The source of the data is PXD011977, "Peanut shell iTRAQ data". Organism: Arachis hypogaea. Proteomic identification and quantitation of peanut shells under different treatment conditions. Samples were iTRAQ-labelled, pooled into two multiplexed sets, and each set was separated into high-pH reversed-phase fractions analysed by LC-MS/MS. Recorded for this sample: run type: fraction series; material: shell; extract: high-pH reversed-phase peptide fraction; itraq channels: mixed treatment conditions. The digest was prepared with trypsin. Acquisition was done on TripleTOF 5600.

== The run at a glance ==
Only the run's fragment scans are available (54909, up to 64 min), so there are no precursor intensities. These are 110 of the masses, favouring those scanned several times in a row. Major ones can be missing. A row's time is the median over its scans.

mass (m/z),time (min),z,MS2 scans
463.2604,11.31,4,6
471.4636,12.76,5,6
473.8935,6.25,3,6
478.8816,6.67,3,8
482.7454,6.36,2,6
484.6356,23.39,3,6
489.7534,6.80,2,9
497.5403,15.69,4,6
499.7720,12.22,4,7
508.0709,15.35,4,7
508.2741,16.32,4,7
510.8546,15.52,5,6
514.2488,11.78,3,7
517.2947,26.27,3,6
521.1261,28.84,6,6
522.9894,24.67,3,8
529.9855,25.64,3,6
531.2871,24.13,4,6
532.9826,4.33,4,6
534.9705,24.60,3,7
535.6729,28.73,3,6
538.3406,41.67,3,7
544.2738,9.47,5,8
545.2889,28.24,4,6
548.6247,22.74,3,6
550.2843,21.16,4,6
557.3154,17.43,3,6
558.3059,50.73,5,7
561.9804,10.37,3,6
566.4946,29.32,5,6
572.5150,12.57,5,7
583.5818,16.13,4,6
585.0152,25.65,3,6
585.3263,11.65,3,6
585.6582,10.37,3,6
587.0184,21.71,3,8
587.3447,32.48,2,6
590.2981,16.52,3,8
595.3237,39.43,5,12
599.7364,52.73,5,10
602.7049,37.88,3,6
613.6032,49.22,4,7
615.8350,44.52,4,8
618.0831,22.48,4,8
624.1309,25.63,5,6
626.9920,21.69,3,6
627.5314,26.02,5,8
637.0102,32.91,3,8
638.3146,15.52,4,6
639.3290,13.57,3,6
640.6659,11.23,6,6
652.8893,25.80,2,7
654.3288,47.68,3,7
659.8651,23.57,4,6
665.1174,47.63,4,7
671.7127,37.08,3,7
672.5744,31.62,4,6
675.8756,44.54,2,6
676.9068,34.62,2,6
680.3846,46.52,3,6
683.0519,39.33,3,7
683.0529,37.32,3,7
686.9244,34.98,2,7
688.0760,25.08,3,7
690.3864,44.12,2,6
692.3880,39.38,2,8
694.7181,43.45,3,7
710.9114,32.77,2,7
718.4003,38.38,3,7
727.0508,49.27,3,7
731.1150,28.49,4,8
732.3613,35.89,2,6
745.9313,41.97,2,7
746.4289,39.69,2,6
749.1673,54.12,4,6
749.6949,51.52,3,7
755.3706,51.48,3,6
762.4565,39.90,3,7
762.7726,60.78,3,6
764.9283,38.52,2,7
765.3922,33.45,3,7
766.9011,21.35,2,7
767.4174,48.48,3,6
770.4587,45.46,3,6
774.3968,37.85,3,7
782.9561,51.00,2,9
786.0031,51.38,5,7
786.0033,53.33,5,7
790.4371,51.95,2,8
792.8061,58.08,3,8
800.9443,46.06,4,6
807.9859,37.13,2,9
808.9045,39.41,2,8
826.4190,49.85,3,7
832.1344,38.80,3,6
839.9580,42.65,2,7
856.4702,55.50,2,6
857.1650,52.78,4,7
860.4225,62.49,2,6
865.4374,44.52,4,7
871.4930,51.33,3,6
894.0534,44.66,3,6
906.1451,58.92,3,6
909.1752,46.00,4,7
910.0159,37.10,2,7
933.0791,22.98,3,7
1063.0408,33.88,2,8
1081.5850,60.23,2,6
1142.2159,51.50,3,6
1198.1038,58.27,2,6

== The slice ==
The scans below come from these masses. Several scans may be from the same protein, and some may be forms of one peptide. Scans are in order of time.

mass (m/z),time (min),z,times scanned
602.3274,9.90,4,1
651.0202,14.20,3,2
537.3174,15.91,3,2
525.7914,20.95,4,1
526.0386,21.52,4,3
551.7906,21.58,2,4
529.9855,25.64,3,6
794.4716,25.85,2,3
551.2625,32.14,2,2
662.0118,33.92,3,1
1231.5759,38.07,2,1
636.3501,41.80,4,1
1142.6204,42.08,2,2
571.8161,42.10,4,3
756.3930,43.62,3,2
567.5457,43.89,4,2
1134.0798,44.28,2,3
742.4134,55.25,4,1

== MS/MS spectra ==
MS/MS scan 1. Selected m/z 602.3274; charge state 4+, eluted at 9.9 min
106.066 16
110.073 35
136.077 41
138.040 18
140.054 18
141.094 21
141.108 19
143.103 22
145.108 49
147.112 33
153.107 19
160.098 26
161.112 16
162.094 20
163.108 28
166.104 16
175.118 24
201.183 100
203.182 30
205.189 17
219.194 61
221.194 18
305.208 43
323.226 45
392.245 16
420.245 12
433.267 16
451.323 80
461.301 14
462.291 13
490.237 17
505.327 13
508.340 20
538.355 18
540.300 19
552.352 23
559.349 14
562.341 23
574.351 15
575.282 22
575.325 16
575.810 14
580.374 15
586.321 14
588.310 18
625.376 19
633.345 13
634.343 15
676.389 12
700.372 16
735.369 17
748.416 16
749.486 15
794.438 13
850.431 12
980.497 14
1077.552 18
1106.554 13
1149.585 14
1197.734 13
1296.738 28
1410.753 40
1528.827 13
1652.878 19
Identified fragments: 451.323: y1; 538.355: y2; 625.376: y3; 392.245: b1; 505.327: b2; 735.369: b4; 1296.738: b6; 1410.753: b7; 1652.878: b9
Ranking: {"[iTRAQ8plex]-SLDDK[iTRAQ8plex]ENIEESSK[iTRAQ8plex]": "high, 99%"}
Protein: Proton pump-interactor (Ahy_B10g106421, A0A444XAT7)

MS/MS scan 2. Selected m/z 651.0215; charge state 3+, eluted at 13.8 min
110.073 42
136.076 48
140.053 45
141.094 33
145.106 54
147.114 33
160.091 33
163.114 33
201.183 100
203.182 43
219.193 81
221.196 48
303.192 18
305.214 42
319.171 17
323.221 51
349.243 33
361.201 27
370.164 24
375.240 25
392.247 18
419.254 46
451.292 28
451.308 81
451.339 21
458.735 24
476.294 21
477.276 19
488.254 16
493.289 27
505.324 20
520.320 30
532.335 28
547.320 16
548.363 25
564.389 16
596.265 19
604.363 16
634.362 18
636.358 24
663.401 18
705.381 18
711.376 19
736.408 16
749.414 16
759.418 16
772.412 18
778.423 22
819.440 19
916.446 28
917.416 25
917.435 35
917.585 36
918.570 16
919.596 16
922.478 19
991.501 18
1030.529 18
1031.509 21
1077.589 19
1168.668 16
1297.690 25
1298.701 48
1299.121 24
Identified fragments: none
Ranking: unknown

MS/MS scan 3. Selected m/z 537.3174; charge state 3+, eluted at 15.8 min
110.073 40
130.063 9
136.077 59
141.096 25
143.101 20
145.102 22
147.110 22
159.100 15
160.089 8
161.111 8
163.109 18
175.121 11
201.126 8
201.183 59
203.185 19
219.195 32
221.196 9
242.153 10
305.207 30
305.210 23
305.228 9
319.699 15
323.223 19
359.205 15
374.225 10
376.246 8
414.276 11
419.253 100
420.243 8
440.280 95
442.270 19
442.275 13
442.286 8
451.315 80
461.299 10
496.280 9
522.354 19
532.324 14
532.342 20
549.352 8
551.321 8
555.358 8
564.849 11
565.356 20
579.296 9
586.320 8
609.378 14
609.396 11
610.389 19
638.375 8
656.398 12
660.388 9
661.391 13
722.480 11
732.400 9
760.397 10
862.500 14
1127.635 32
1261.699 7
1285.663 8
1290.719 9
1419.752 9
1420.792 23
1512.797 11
Identified fragments: 451.315: y1; 565.356: y2; 442.270: b1; 555.358: b2; 656.398: b3; 319.699: b3-H2O(2+); 414.276: a1; 110.073: H immonium; 305.210: cleaved tag
Ranking: {"[iTRAQ8plex]-HLTIEFNK[iTRAQ8plex]": "medium, 75%", "[iTRAQ8plex]-NLPVC[Carbamidomethyl]SLAK[iTRAQ8plex]": "very low, 10%", "something unlisted": "very low, 15%"}
More than one sequence is compatible with the scan.
Protein: Caffeoyl-CoA O-methyltransferase (Ahy_B02g060340, A0A445AIC6), if the peptide is right

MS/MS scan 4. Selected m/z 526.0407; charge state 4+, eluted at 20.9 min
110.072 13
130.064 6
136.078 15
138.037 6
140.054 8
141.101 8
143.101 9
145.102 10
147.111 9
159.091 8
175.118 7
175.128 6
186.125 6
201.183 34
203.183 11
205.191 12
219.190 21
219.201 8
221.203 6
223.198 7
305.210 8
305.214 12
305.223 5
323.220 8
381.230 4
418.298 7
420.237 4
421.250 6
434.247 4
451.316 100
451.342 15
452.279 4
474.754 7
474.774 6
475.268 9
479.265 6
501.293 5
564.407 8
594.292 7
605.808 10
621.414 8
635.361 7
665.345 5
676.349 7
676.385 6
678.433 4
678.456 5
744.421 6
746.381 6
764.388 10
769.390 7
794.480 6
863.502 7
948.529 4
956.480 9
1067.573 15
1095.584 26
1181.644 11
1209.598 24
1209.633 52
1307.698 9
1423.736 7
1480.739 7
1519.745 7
Identified fragments: 451.316: y1; 564.407: y2; 621.414: y3; 678.456: y4; 744.421: b4; 948.529: b6; 1095.584: b7; 1209.633: b8; 1423.736: b10; 1480.739: b11; 769.390: b12(2+); 1519.745: b12-H2O; 1181.644: a8; 305.214: cleaved tag
Ranking: {"[iTRAQ8plex]-GRPEFGFNVN[Deamidated]GGLK[iTRAQ8plex]": "medium, 65%", "[iTRAQ8plex]-GRPEFGFN[Deamidated]VNGGLK[iTRAQ8plex]": "very low, 35%"}
Localization is not certain.
Protein: C3H1-type domain-containing protein (Ahy_A06g026645, A0A445CL62)

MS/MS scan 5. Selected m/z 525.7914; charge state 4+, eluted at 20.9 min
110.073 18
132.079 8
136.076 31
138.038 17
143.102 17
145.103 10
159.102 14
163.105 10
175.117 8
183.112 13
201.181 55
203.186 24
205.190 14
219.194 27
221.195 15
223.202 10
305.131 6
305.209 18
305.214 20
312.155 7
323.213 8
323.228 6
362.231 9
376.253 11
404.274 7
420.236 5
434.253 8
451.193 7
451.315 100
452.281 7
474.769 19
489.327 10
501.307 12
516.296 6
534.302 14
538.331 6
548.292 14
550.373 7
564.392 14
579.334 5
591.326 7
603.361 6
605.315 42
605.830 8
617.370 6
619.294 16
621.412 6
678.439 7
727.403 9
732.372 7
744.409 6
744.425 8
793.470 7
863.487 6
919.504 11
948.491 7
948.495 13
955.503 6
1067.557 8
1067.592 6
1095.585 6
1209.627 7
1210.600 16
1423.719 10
Identified fragments: 451.315: y1; 564.392: y2; 621.412: y3; 678.439: y4; 362.231: b1; 744.425: b4; 1095.585: b7; 548.292: b7(2+); 1209.627: b8; 605.315: b8(2+); 501.307: b2-NH3; 727.403: b4-NH3; 1067.592: a7; 305.209: cleaved tag
Ranking: {"[iTRAQ8plex]-GRPEFGFNVNGGLK[iTRAQ8plex]": "high, 99%"}
Protein: C3H1-type domain-containing protein (Ahy_A06g026645, A0A445CL62)

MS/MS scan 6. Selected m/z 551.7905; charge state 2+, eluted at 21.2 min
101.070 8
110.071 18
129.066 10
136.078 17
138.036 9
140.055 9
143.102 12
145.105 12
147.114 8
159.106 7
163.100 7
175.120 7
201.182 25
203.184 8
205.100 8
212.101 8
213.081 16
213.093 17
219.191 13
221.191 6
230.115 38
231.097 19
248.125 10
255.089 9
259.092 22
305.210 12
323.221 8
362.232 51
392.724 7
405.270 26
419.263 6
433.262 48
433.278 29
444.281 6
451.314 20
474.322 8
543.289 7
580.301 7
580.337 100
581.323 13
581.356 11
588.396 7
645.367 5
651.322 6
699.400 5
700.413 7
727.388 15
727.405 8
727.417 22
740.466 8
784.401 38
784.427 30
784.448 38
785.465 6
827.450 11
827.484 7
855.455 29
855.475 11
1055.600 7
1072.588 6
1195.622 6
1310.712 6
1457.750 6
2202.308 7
Identified fragments: 248.125: y2; 362.232: b1; 580.337: b3; 727.405: b4; 784.427: b5; 855.475: b6; 230.115: y2-H2O; 231.097: y2-NH3; 405.270: a2; 101.070: Q immonium; 305.210: cleaved tag
Ranking: {"[iTRAQ8plex]-GAFFGAQT": "high, 99%"}
Protein: Ribulose bisphosphate carboxylase/oxygenase activase, chloroplastic (Ahy_A03g011375, A0A445DQJ5)

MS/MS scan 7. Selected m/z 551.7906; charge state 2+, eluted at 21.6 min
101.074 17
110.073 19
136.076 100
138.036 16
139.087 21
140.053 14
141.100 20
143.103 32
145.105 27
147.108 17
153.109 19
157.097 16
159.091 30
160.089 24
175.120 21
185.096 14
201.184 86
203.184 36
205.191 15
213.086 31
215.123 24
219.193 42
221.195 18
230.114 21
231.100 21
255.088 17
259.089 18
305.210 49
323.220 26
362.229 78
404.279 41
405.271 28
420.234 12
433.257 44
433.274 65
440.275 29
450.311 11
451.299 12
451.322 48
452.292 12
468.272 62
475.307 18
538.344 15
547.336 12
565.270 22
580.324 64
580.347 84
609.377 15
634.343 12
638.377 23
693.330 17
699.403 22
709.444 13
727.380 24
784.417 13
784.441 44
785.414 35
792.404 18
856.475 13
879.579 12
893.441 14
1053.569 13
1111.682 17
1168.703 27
The same precursor as scan 6 and at about the same time. The peaks in common include scan 6's b1, b3 and b5.
Identified fragments: 362.229: b1; 433.274: b2; 580.347: b3; 784.441: b5; 230.114: y2-H2O; 231.100: y2-NH3; 405.271: a2; 305.210: cleaved tag
Ranking: {"[iTRAQ8plex]-GAFFGAQT": "fairly high, 85%", "something unlisted": "very low, 15%"}
Protein: Ribulose bisphosphate carboxylase/oxygenase activase, chloroplastic (Ahy_A03g011375, A0A445DQJ5)

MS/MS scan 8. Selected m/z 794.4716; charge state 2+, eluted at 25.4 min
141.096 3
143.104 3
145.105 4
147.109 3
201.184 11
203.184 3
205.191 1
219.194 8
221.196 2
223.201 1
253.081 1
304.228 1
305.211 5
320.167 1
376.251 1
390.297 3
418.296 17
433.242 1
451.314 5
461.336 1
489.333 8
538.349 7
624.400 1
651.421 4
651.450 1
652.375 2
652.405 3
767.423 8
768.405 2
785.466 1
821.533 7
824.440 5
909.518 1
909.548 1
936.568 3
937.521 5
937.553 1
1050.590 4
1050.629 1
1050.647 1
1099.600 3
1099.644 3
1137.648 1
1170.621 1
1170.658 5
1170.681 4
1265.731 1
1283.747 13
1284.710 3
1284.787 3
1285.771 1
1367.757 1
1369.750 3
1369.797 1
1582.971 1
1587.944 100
Identified fragments: 451.314: y1; 538.349: y2; 821.533: y5; 936.568: y6; 1099.644: y7; 1170.658: y8; 418.296: b1; 489.333: b2; 652.405: b3; 767.423: b4; 824.440: b5; 937.521: b6; 1050.629: b7; 1137.648: b8; 390.297: a1; 461.336: a2; 624.400: a3; 785.466: precursor-H2O(2+); 1587.944: precursor; 305.211: cleaved tag
Ranking: {"[iTRAQ8plex]-LAYDGLLSK[iTRAQ8plex]": "high, 99%"}
Protein: Probable 6-phosphogluconolactonase (Ahy_B09g098674, A0A444XRV6)

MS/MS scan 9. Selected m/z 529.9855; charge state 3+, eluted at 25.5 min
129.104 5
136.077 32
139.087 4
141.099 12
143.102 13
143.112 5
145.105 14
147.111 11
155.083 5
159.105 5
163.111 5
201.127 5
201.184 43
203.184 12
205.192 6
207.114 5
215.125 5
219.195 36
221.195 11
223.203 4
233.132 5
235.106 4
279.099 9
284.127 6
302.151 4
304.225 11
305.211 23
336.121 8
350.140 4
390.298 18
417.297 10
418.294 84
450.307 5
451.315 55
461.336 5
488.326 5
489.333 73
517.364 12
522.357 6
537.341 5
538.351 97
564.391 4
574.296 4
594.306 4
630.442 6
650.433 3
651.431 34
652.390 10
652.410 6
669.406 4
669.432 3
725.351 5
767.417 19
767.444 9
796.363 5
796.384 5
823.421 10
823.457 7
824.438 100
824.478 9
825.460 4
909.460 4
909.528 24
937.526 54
The same neutral mass as scan 8, in a different charge state and at about the same time. Shared peaks include scan 8's b1, b2, b3, b4, b5, b6, y1 and y2.
Identified fragments: 451.315: y1; 538.351: y2; 651.431: y3; 418.294: b1; 489.333: b2; 652.390: b3; 767.417: b4; 824.438: b5; 937.526: b6; 390.298: a1; 461.336: a2; 909.528: a6; 235.106: AY internal; 136.077: Y immonium; 305.211: cleaved tag
Ranking: {"[iTRAQ8plex]-LAYDGLLSK[iTRAQ8plex]": "high, 99%"}
Protein: Probable 6-phosphogluconolactonase (Ahy_B09g098674, A0A444XRV6)

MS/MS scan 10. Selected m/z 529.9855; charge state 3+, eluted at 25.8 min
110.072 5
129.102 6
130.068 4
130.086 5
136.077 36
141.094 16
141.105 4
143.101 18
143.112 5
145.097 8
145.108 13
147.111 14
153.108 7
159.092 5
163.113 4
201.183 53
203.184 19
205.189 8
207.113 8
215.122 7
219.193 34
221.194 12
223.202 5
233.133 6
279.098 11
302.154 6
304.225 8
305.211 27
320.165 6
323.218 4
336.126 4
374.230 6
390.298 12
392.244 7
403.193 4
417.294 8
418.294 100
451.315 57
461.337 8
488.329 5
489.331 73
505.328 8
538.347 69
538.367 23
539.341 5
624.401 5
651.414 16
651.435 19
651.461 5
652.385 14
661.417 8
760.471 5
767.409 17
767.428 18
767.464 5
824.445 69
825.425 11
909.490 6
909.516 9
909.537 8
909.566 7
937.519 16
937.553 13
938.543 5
Same precursor as scan 9 and at about the same time. Recurring here: scan 9's b2, b3, b4, b5, b6, y1, y2 and y3.
Identified fragments: 451.315: y1; 538.347: y2; 651.435: y3; 418.294: b1; 489.331: b2; 652.385: b3; 767.428: b4; 824.445: b5; 937.519: b6; 390.298: a1; 461.337: a2; 624.401: a3; 279.098: YD internal; 136.077: Y immonium; 305.211: cleaved tag
Ranking: {"[iTRAQ8plex]-LAYDGLLSK[iTRAQ8plex]": "high, 99%"}
Protein: Probable 6-phosphogluconolactonase (Ahy_B09g098674, A0A444XRV6)

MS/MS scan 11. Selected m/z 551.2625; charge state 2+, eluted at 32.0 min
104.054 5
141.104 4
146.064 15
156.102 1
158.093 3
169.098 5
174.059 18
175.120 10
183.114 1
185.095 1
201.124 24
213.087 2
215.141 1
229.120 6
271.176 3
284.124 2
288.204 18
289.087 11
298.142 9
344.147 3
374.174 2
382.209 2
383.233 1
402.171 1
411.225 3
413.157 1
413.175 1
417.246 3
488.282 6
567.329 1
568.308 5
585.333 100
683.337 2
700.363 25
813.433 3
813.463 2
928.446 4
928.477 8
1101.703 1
Identified fragments: 175.120: y1; 288.204: y2; 417.246: y3; 488.282: y4; 585.333: y5; 700.363: y6; 928.477: y8; 174.059: b1; 289.087: b2; 402.171: b3; 158.093: y1-NH3; 271.176: y2-NH3; 567.329: y5-H2O; 568.308: y5-NH3; 683.337: y6-NH3; 146.064: a1; 374.174: a3; 141.104: PA-CO internal; 169.098: PA internal; 201.124: DI-CO internal; 213.087: DP internal; 229.120: DI internal; 284.124: DPA internal; 298.142: PAE internal; 344.147: DID internal; 411.225: PAEL internal; 104.054: M immonium
Ranking: {"[Acetyl]-MDIDPAELR": "high, 99%"}
Protein: Uncharacterized protein (Ahy_A06g026658, A0A444YHD0)

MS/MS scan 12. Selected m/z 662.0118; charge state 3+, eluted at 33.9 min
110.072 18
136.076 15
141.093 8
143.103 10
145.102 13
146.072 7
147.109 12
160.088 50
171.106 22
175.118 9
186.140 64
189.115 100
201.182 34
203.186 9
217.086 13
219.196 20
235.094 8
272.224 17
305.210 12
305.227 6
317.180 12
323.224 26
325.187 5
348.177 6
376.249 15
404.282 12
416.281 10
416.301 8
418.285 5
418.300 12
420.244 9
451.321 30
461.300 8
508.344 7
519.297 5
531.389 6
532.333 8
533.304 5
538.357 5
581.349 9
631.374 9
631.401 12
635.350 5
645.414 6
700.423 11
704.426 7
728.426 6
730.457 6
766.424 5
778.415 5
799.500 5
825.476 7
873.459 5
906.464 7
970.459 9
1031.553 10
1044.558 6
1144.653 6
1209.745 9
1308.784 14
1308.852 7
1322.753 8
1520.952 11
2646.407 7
Identified fragments: none
Ranking: unassigned

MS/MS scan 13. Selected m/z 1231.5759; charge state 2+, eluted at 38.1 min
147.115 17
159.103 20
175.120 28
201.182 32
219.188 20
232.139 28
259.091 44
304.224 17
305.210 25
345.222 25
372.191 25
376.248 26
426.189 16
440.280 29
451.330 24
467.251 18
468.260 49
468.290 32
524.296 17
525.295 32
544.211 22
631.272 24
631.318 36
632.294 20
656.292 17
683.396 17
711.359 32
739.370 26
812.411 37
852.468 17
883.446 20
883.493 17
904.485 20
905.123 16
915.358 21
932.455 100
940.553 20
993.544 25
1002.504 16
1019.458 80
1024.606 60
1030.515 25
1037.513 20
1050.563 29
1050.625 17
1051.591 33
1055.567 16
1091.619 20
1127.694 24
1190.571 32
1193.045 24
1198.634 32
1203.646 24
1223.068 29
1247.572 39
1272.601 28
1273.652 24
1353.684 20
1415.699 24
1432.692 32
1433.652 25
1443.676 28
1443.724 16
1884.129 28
Identified fragments: 175.120: y1; 232.139: y2; 932.455: y9; 1019.458: y10; 1272.601: y13; 525.295: b2; 711.359: b3; 812.411: b4; 883.446: b5; 1030.515: b6; 1190.571: b7; 1247.572: b8; 1443.724: b10; 440.280: a1; 1415.699: a10; 1223.068: precursor-NH3(2+); 305.210: cleaved tag
Ranking: {"[iTRAQ8plex]-YGWTAFC[Carbamidomethyl]GPVSPGFPAAC[Carbamidomethyl]GR": "high, 99%"}
Protein: chitinase (Ahy_A01g004820, A0A445EX96)

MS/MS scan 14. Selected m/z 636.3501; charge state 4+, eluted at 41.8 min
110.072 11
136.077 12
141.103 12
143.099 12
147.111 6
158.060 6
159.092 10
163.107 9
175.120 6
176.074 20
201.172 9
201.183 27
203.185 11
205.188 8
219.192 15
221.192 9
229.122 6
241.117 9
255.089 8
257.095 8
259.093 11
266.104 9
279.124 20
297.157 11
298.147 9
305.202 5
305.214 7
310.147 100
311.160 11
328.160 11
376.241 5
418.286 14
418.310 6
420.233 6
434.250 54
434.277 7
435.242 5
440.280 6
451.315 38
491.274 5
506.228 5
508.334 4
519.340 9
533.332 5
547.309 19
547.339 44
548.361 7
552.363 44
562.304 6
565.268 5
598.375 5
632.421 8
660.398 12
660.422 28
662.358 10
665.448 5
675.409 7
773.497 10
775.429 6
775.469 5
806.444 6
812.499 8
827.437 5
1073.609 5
Identified fragments: 451.315: y1; 552.363: y2; 665.448: y3; 434.250: b1; 547.339: b2; 660.422: b3; 773.497: b4; 1073.609: b8-H2O; 519.340: a2; 632.421: a3; 297.157: PAQ internal
Ranking: {"[iTRAQ8plex]-EIILGSSSLDDPAQFITK[iTRAQ8plex]": "fairly high, 90%"}
Protein: SNARE-interacting protein KEULE (Ahy_Scaffold1g106588, A0A444WQL2)

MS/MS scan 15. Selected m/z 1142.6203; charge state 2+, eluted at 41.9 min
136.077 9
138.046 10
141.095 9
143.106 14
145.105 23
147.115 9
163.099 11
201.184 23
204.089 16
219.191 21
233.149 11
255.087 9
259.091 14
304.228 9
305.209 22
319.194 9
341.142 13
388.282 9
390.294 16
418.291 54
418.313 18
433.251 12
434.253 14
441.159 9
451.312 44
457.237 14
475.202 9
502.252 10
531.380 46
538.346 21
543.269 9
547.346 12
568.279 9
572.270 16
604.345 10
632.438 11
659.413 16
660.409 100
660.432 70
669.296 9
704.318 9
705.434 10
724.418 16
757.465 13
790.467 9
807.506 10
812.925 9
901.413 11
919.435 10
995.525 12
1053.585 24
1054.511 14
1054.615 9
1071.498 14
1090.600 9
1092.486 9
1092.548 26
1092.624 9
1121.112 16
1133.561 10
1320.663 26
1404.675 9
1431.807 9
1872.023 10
Identified fragments: 451.312: y1; 538.346: y2; 724.418: y3; 1053.585: y6; 812.925: y11(2+); 418.291: b1; 531.380: b2; 660.432: b3; 757.465: b4; 1431.807: b10; 390.294: a1; 632.438: a3; 572.270: PPYVD internal; 136.077: Y immonium; 305.209: cleaved tag
Ranking: {"[iTRAQ8plex]-LLEPPYVDSLEWSK[iTRAQ8plex]": "low, 50%", "[iTRAQ8plex]-LLEPPYVDSIEWSK[iTRAQ8plex]": "low, 50%"}
The sequence fits with Ile and with Leu.
Protein: Probable 6-phosphogluconolactonase (Ahy_B09g098674, A0A444XRV6)

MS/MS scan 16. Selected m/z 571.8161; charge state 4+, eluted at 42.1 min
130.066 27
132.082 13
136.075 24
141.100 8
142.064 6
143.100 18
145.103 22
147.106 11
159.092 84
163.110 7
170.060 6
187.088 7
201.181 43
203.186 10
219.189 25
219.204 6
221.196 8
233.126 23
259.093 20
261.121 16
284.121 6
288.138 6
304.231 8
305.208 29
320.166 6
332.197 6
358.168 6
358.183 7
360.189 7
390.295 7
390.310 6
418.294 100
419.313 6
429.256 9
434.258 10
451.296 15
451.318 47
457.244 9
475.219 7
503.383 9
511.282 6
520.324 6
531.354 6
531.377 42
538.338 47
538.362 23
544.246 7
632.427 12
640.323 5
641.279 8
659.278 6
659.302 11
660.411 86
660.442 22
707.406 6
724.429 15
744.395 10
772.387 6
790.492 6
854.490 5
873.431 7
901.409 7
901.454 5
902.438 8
Identified fragments: 451.318: y1; 538.338: y2; 724.429: y3; 418.294: b1; 531.377: b2; 660.411: b3; 707.406: y3-NH3; 390.295: a1; 503.383: a2; 632.427: a3; 233.126: PY-CO internal; 261.121: PY internal; 360.189: PYV internal; 457.244: PPYV internal; 475.219: PYVD internal; 659.302: PPYVDS internal; 136.075: Y immonium; 159.092: W immonium; 305.208: cleaved tag
Ranking: {"[iTRAQ8plex]-LLEPPYVDSLEWSK[iTRAQ8plex]": "low, 45%", "[iTRAQ8plex]-LLEPPYVDSIEWSK[iTRAQ8plex]": "low, 45%"}
The sequence fits with Ile and with Leu.
Protein: Probable 6-phosphogluconolactonase (Ahy_B09g098674, A0A444XRV6)

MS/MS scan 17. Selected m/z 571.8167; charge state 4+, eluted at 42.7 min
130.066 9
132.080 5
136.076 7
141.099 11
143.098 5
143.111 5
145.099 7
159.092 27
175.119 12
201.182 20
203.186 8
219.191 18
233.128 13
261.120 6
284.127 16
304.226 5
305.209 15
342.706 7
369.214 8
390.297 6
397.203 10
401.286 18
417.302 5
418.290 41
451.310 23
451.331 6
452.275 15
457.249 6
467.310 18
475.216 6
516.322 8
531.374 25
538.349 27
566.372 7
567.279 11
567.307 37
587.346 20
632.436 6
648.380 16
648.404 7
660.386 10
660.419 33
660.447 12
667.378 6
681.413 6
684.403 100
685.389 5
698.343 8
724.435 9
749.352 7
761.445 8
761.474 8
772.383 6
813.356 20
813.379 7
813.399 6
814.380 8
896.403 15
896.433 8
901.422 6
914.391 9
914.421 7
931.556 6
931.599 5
Identified fragments: 451.310: y1; 538.349: y2; 724.435: y3; 418.290: b1; 531.374: b2; 660.419: b3; 390.297: a1; 632.436: a3; 567.307: precursor-H2O(4+); 475.216: PYVD internal; 136.076: Y immonium; 159.092: W immonium; 305.209: cleaved tag
Ranking: {"[iTRAQ8plex]-LLEPPYVDSLEWSK[iTRAQ8plex]": "low, 45%", "[iTRAQ8plex]-LLEPPYVDSIEWSK[iTRAQ8plex]": "low, 45%"}
The sequence fits with Ile and with Leu.
Protein: Probable 6-phosphogluconolactonase (Ahy_B09g098674, A0A444XRV6)

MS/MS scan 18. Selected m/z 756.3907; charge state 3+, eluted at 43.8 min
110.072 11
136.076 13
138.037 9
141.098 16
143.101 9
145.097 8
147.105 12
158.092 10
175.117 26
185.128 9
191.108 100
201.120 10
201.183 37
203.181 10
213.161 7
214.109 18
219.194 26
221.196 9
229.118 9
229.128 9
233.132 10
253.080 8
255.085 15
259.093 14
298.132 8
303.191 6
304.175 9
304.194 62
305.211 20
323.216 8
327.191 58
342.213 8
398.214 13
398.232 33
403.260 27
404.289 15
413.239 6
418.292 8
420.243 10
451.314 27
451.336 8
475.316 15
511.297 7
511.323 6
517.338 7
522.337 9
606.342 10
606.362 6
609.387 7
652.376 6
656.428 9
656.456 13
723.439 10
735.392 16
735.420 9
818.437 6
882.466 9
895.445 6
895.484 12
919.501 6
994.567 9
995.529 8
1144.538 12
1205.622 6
Identified fragments: 451.314: y1; 404.289: b1; 475.316: b2; 606.362: b3; 735.392: b4; 882.466: b5; 305.211: cleaved tag
Ranking: {"[iTRAQ8plex]-VAMEFFDLSDASQAK[iTRAQ8plex]": "fairly high, 90%"}
Protein: Mitotic checkpoint protein (Ahy_B09g100011, A0A444XVH5)

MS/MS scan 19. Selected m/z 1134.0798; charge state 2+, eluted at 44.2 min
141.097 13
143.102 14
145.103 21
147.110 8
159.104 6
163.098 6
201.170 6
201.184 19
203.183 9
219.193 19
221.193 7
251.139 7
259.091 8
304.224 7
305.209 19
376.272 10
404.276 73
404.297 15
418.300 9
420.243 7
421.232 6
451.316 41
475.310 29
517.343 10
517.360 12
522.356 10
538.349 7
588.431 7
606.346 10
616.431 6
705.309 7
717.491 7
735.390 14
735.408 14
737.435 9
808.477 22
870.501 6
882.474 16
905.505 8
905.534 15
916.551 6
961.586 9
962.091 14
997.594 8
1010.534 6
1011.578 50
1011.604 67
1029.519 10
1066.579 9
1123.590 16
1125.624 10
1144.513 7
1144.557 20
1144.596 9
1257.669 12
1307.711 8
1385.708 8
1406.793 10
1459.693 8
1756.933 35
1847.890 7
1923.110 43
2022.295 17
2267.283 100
The same neutral mass as scan 18, in a different charge state and at about the same time. The peaks in common include that scan's b2, b4, b5 and y1.
Identified fragments: 451.316: y1; 522.356: y2; 737.435: y4; 808.477: y5; 1010.534: y7; 1385.708: y10; 404.276: b1; 475.310: b2; 606.346: b3; 735.408: b4; 882.474: b5; 1029.519: b6; 1144.557: b7; 1257.669: b8; 1459.693: b10; 905.505: y6-H2O; 305.209: cleaved tag
Ranking: {"[iTRAQ8plex]-VAMEFFDLSDASQAK[iTRAQ8plex]": "high, 99%"}
Protein: Mitotic checkpoint protein (Ahy_B09g100011, A0A444XVH5)

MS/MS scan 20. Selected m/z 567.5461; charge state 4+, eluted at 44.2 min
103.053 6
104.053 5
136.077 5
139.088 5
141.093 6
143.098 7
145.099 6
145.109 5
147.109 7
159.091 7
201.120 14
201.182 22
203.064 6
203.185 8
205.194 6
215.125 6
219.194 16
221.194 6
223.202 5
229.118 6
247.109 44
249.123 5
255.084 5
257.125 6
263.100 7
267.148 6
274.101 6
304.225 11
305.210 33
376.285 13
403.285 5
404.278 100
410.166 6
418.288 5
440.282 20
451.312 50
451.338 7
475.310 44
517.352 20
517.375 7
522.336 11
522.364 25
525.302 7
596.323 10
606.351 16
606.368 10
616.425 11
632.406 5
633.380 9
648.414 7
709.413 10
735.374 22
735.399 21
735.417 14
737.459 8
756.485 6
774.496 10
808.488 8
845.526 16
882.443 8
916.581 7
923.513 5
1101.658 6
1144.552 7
The same neutral mass as scan 18, in a different charge state and at about the same time. Shared peaks include scan 18's b1, b2, b3, b4 and y1.
Identified fragments: 451.312: y1; 522.364: y2; 737.459: y4; 808.488: y5; 923.513: y6; 404.278: b1; 475.310: b2; 606.351: b3; 735.399: b4; 1144.552: b7; 633.380: y3-NH3; 376.285: a1; 274.101: SDA internal; 410.166: FFD internal; 104.053: M immonium; 305.210: cleaved tag
Ranking: {"[iTRAQ8plex]-VAMEFFDLSDASQAK[iTRAQ8plex]": "high, 99%"}
Protein: Mitotic checkpoint protein (Ahy_B09g100011, A0A444XVH5)

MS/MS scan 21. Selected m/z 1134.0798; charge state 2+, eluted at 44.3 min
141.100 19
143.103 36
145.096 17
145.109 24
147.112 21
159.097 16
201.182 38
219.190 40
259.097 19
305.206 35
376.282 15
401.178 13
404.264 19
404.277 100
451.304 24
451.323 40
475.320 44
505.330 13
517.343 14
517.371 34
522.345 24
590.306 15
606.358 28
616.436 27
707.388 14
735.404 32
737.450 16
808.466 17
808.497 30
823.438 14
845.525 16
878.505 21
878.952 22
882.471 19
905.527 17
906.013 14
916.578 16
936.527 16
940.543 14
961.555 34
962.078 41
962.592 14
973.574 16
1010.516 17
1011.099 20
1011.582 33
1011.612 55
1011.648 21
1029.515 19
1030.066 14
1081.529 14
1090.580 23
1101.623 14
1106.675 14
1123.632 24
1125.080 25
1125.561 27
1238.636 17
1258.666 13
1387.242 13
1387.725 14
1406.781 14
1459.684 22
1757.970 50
Same precursor as scan 19 and at about the same time. The peaks in common include scan 19's b1, b2, b3, b4, b5, b10, y1 and y4.
Identified fragments: 451.323: y1; 737.450: y4; 808.497: y5; 1123.632: y8; 1238.636: y9; 404.277: b1; 475.320: b2; 606.358: b3; 735.404: b4; 882.471: b5; 1459.684: b10; 505.330: y2-NH3; 376.282: a1; 1125.080: precursor-H2O(2+); 1125.561: precursor-NH3(2+)
Ranking: {"[iTRAQ8plex]-VAMEFFDLSDASQAK[iTRAQ8plex]": "high, 99%"}
Protein: Mitotic checkpoint protein (Ahy_B09g100011, A0A444XVH5)

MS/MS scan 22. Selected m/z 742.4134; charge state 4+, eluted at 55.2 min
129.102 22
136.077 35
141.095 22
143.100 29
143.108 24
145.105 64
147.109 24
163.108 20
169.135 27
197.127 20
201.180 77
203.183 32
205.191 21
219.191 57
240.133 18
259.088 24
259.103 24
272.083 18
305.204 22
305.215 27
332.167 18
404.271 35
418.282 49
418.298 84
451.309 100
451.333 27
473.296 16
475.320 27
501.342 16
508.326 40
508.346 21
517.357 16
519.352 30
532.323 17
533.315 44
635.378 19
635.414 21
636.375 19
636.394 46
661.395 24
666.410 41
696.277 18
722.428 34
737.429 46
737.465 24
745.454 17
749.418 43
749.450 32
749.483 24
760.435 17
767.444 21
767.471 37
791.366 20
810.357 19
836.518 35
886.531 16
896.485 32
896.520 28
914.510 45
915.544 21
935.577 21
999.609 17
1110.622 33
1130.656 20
Identified fragments: 508.346: y2; 636.394: y4; 836.518: y6; 935.577: y7; 418.298: b1; 519.352: b2; 666.410: b3; 767.471: b4; 501.342: b2-H2O; 749.450: b4-H2O; 896.520: b5-H2O; 136.077: Y immonium; 305.215: cleaved tag
Ranking: {"[iTRAQ8plex]-ITFTFPVIN[Deamidated]SSAYTALVVTGAGK[iTRAQ8plex]": "medium, 70%", "[iTRAQ8plex]-ITFTFPVINSSAYTALVVTGAGK[iTRAQ8plex] via the M+1 peak": "very low, 20%"}
Either deamidation, or the instrument picked a heavier isotope.
Protein: Probable 6-phosphogluconolactonase (Ahy_B09g098674, A0A444XRV6)

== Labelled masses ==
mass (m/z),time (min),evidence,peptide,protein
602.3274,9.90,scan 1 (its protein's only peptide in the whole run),[iTRAQ8plex]-SLDDK[iTRAQ8plex]ENIEESSK[iTRAQ8plex],Proton pump-interactor (A0A444XAT7) (rests on one peptide)
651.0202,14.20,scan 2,unassigned,-
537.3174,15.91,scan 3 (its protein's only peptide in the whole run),[iTRAQ8plex]-HLTIEFNK[iTRAQ8plex] (uncertain),"Caffeoyl-CoA O-methyltransferase (A0A445AIC6), if the peptide is right (rests on one peptide)"
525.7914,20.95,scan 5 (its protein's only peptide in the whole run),[iTRAQ8plex]-GRPEFGFNVNGGLK[iTRAQ8plex],C3H1-type domain-containing protein (A0A445CL62) (rests on one peptide)
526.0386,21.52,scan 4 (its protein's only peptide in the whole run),[iTRAQ8plex]-GRPEFGFNVN[Deamidated]GGLK[iTRAQ8plex] (site uncertain),C3H1-type domain-containing protein (A0A445CL62) (rests on one peptide)
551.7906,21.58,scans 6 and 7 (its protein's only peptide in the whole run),[iTRAQ8plex]-GAFFGAQT,"Ribulose bisphosphate carboxylase/oxygenase activase, chloroplastic (A0A445DQJ5) (rests on one peptide)"
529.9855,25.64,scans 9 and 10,[iTRAQ8plex]-LAYDGLLSK[iTRAQ8plex],Probable 6-phosphogluconolactonase (A0A444XRV6)
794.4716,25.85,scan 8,[iTRAQ8plex]-LAYDGLLSK[iTRAQ8plex],Probable 6-phosphogluconolactonase (A0A444XRV6)
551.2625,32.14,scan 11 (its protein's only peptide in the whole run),[Acetyl]-MDIDPAELR,Uncharacterized protein (A0A444YHD0) (rests on one peptide)
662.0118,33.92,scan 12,unassigned,-
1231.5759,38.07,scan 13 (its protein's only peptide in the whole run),[iTRAQ8plex]-YGWTAFC[Carbamidomethyl]GPVSPGFPAAC[Carbamidomethyl]GR,chitinase (A0A445EX96) (rests on one peptide)
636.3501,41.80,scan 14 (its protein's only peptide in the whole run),[iTRAQ8plex]-EIILGSSSLDDPAQFITK[iTRAQ8plex],SNARE-interacting protein KEULE (A0A444WQL2) (rests on one peptide)
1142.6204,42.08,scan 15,[iTRAQ8plex]-LLEPPYVDSLEWSK[iTRAQ8plex] (I or L uncertain),Probable 6-phosphogluconolactonase (A0A444XRV6)
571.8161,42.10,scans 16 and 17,[iTRAQ8plex]-LLEPPYVDSLEWSK[iTRAQ8plex] (I or L uncertain),Probable 6-phosphogluconolactonase (A0A444XRV6)
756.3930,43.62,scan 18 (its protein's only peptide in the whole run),[iTRAQ8plex]-VAMEFFDLSDASQAK[iTRAQ8plex],Mitotic checkpoint protein (A0A444XVH5) (rests on one peptide)
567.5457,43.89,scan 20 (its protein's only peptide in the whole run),[iTRAQ8plex]-VAMEFFDLSDASQAK[iTRAQ8plex],Mitotic checkpoint protein (A0A444XVH5) (rests on one peptide)
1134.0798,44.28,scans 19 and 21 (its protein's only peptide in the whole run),[iTRAQ8plex]-VAMEFFDLSDASQAK[iTRAQ8plex],Mitotic checkpoint protein (A0A444XVH5) (rests on one peptide)
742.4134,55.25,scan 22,[iTRAQ8plex]-ITFTFPVIN[Deamidated]SSAYTALVVTGAGK[iTRAQ8plex] (uncertain),Probable 6-phosphogluconolactonase (A0A444XRV6)

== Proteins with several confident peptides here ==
- Scans 8, 9, 10, 15, 16, 17 and 22: 3 peptides of Probable 6-phosphogluconolactonase (Ahy_B09g098674, A0A444XRV6). These scans cover residues 118-131, 153-161 and 253-275 of its 315 residues.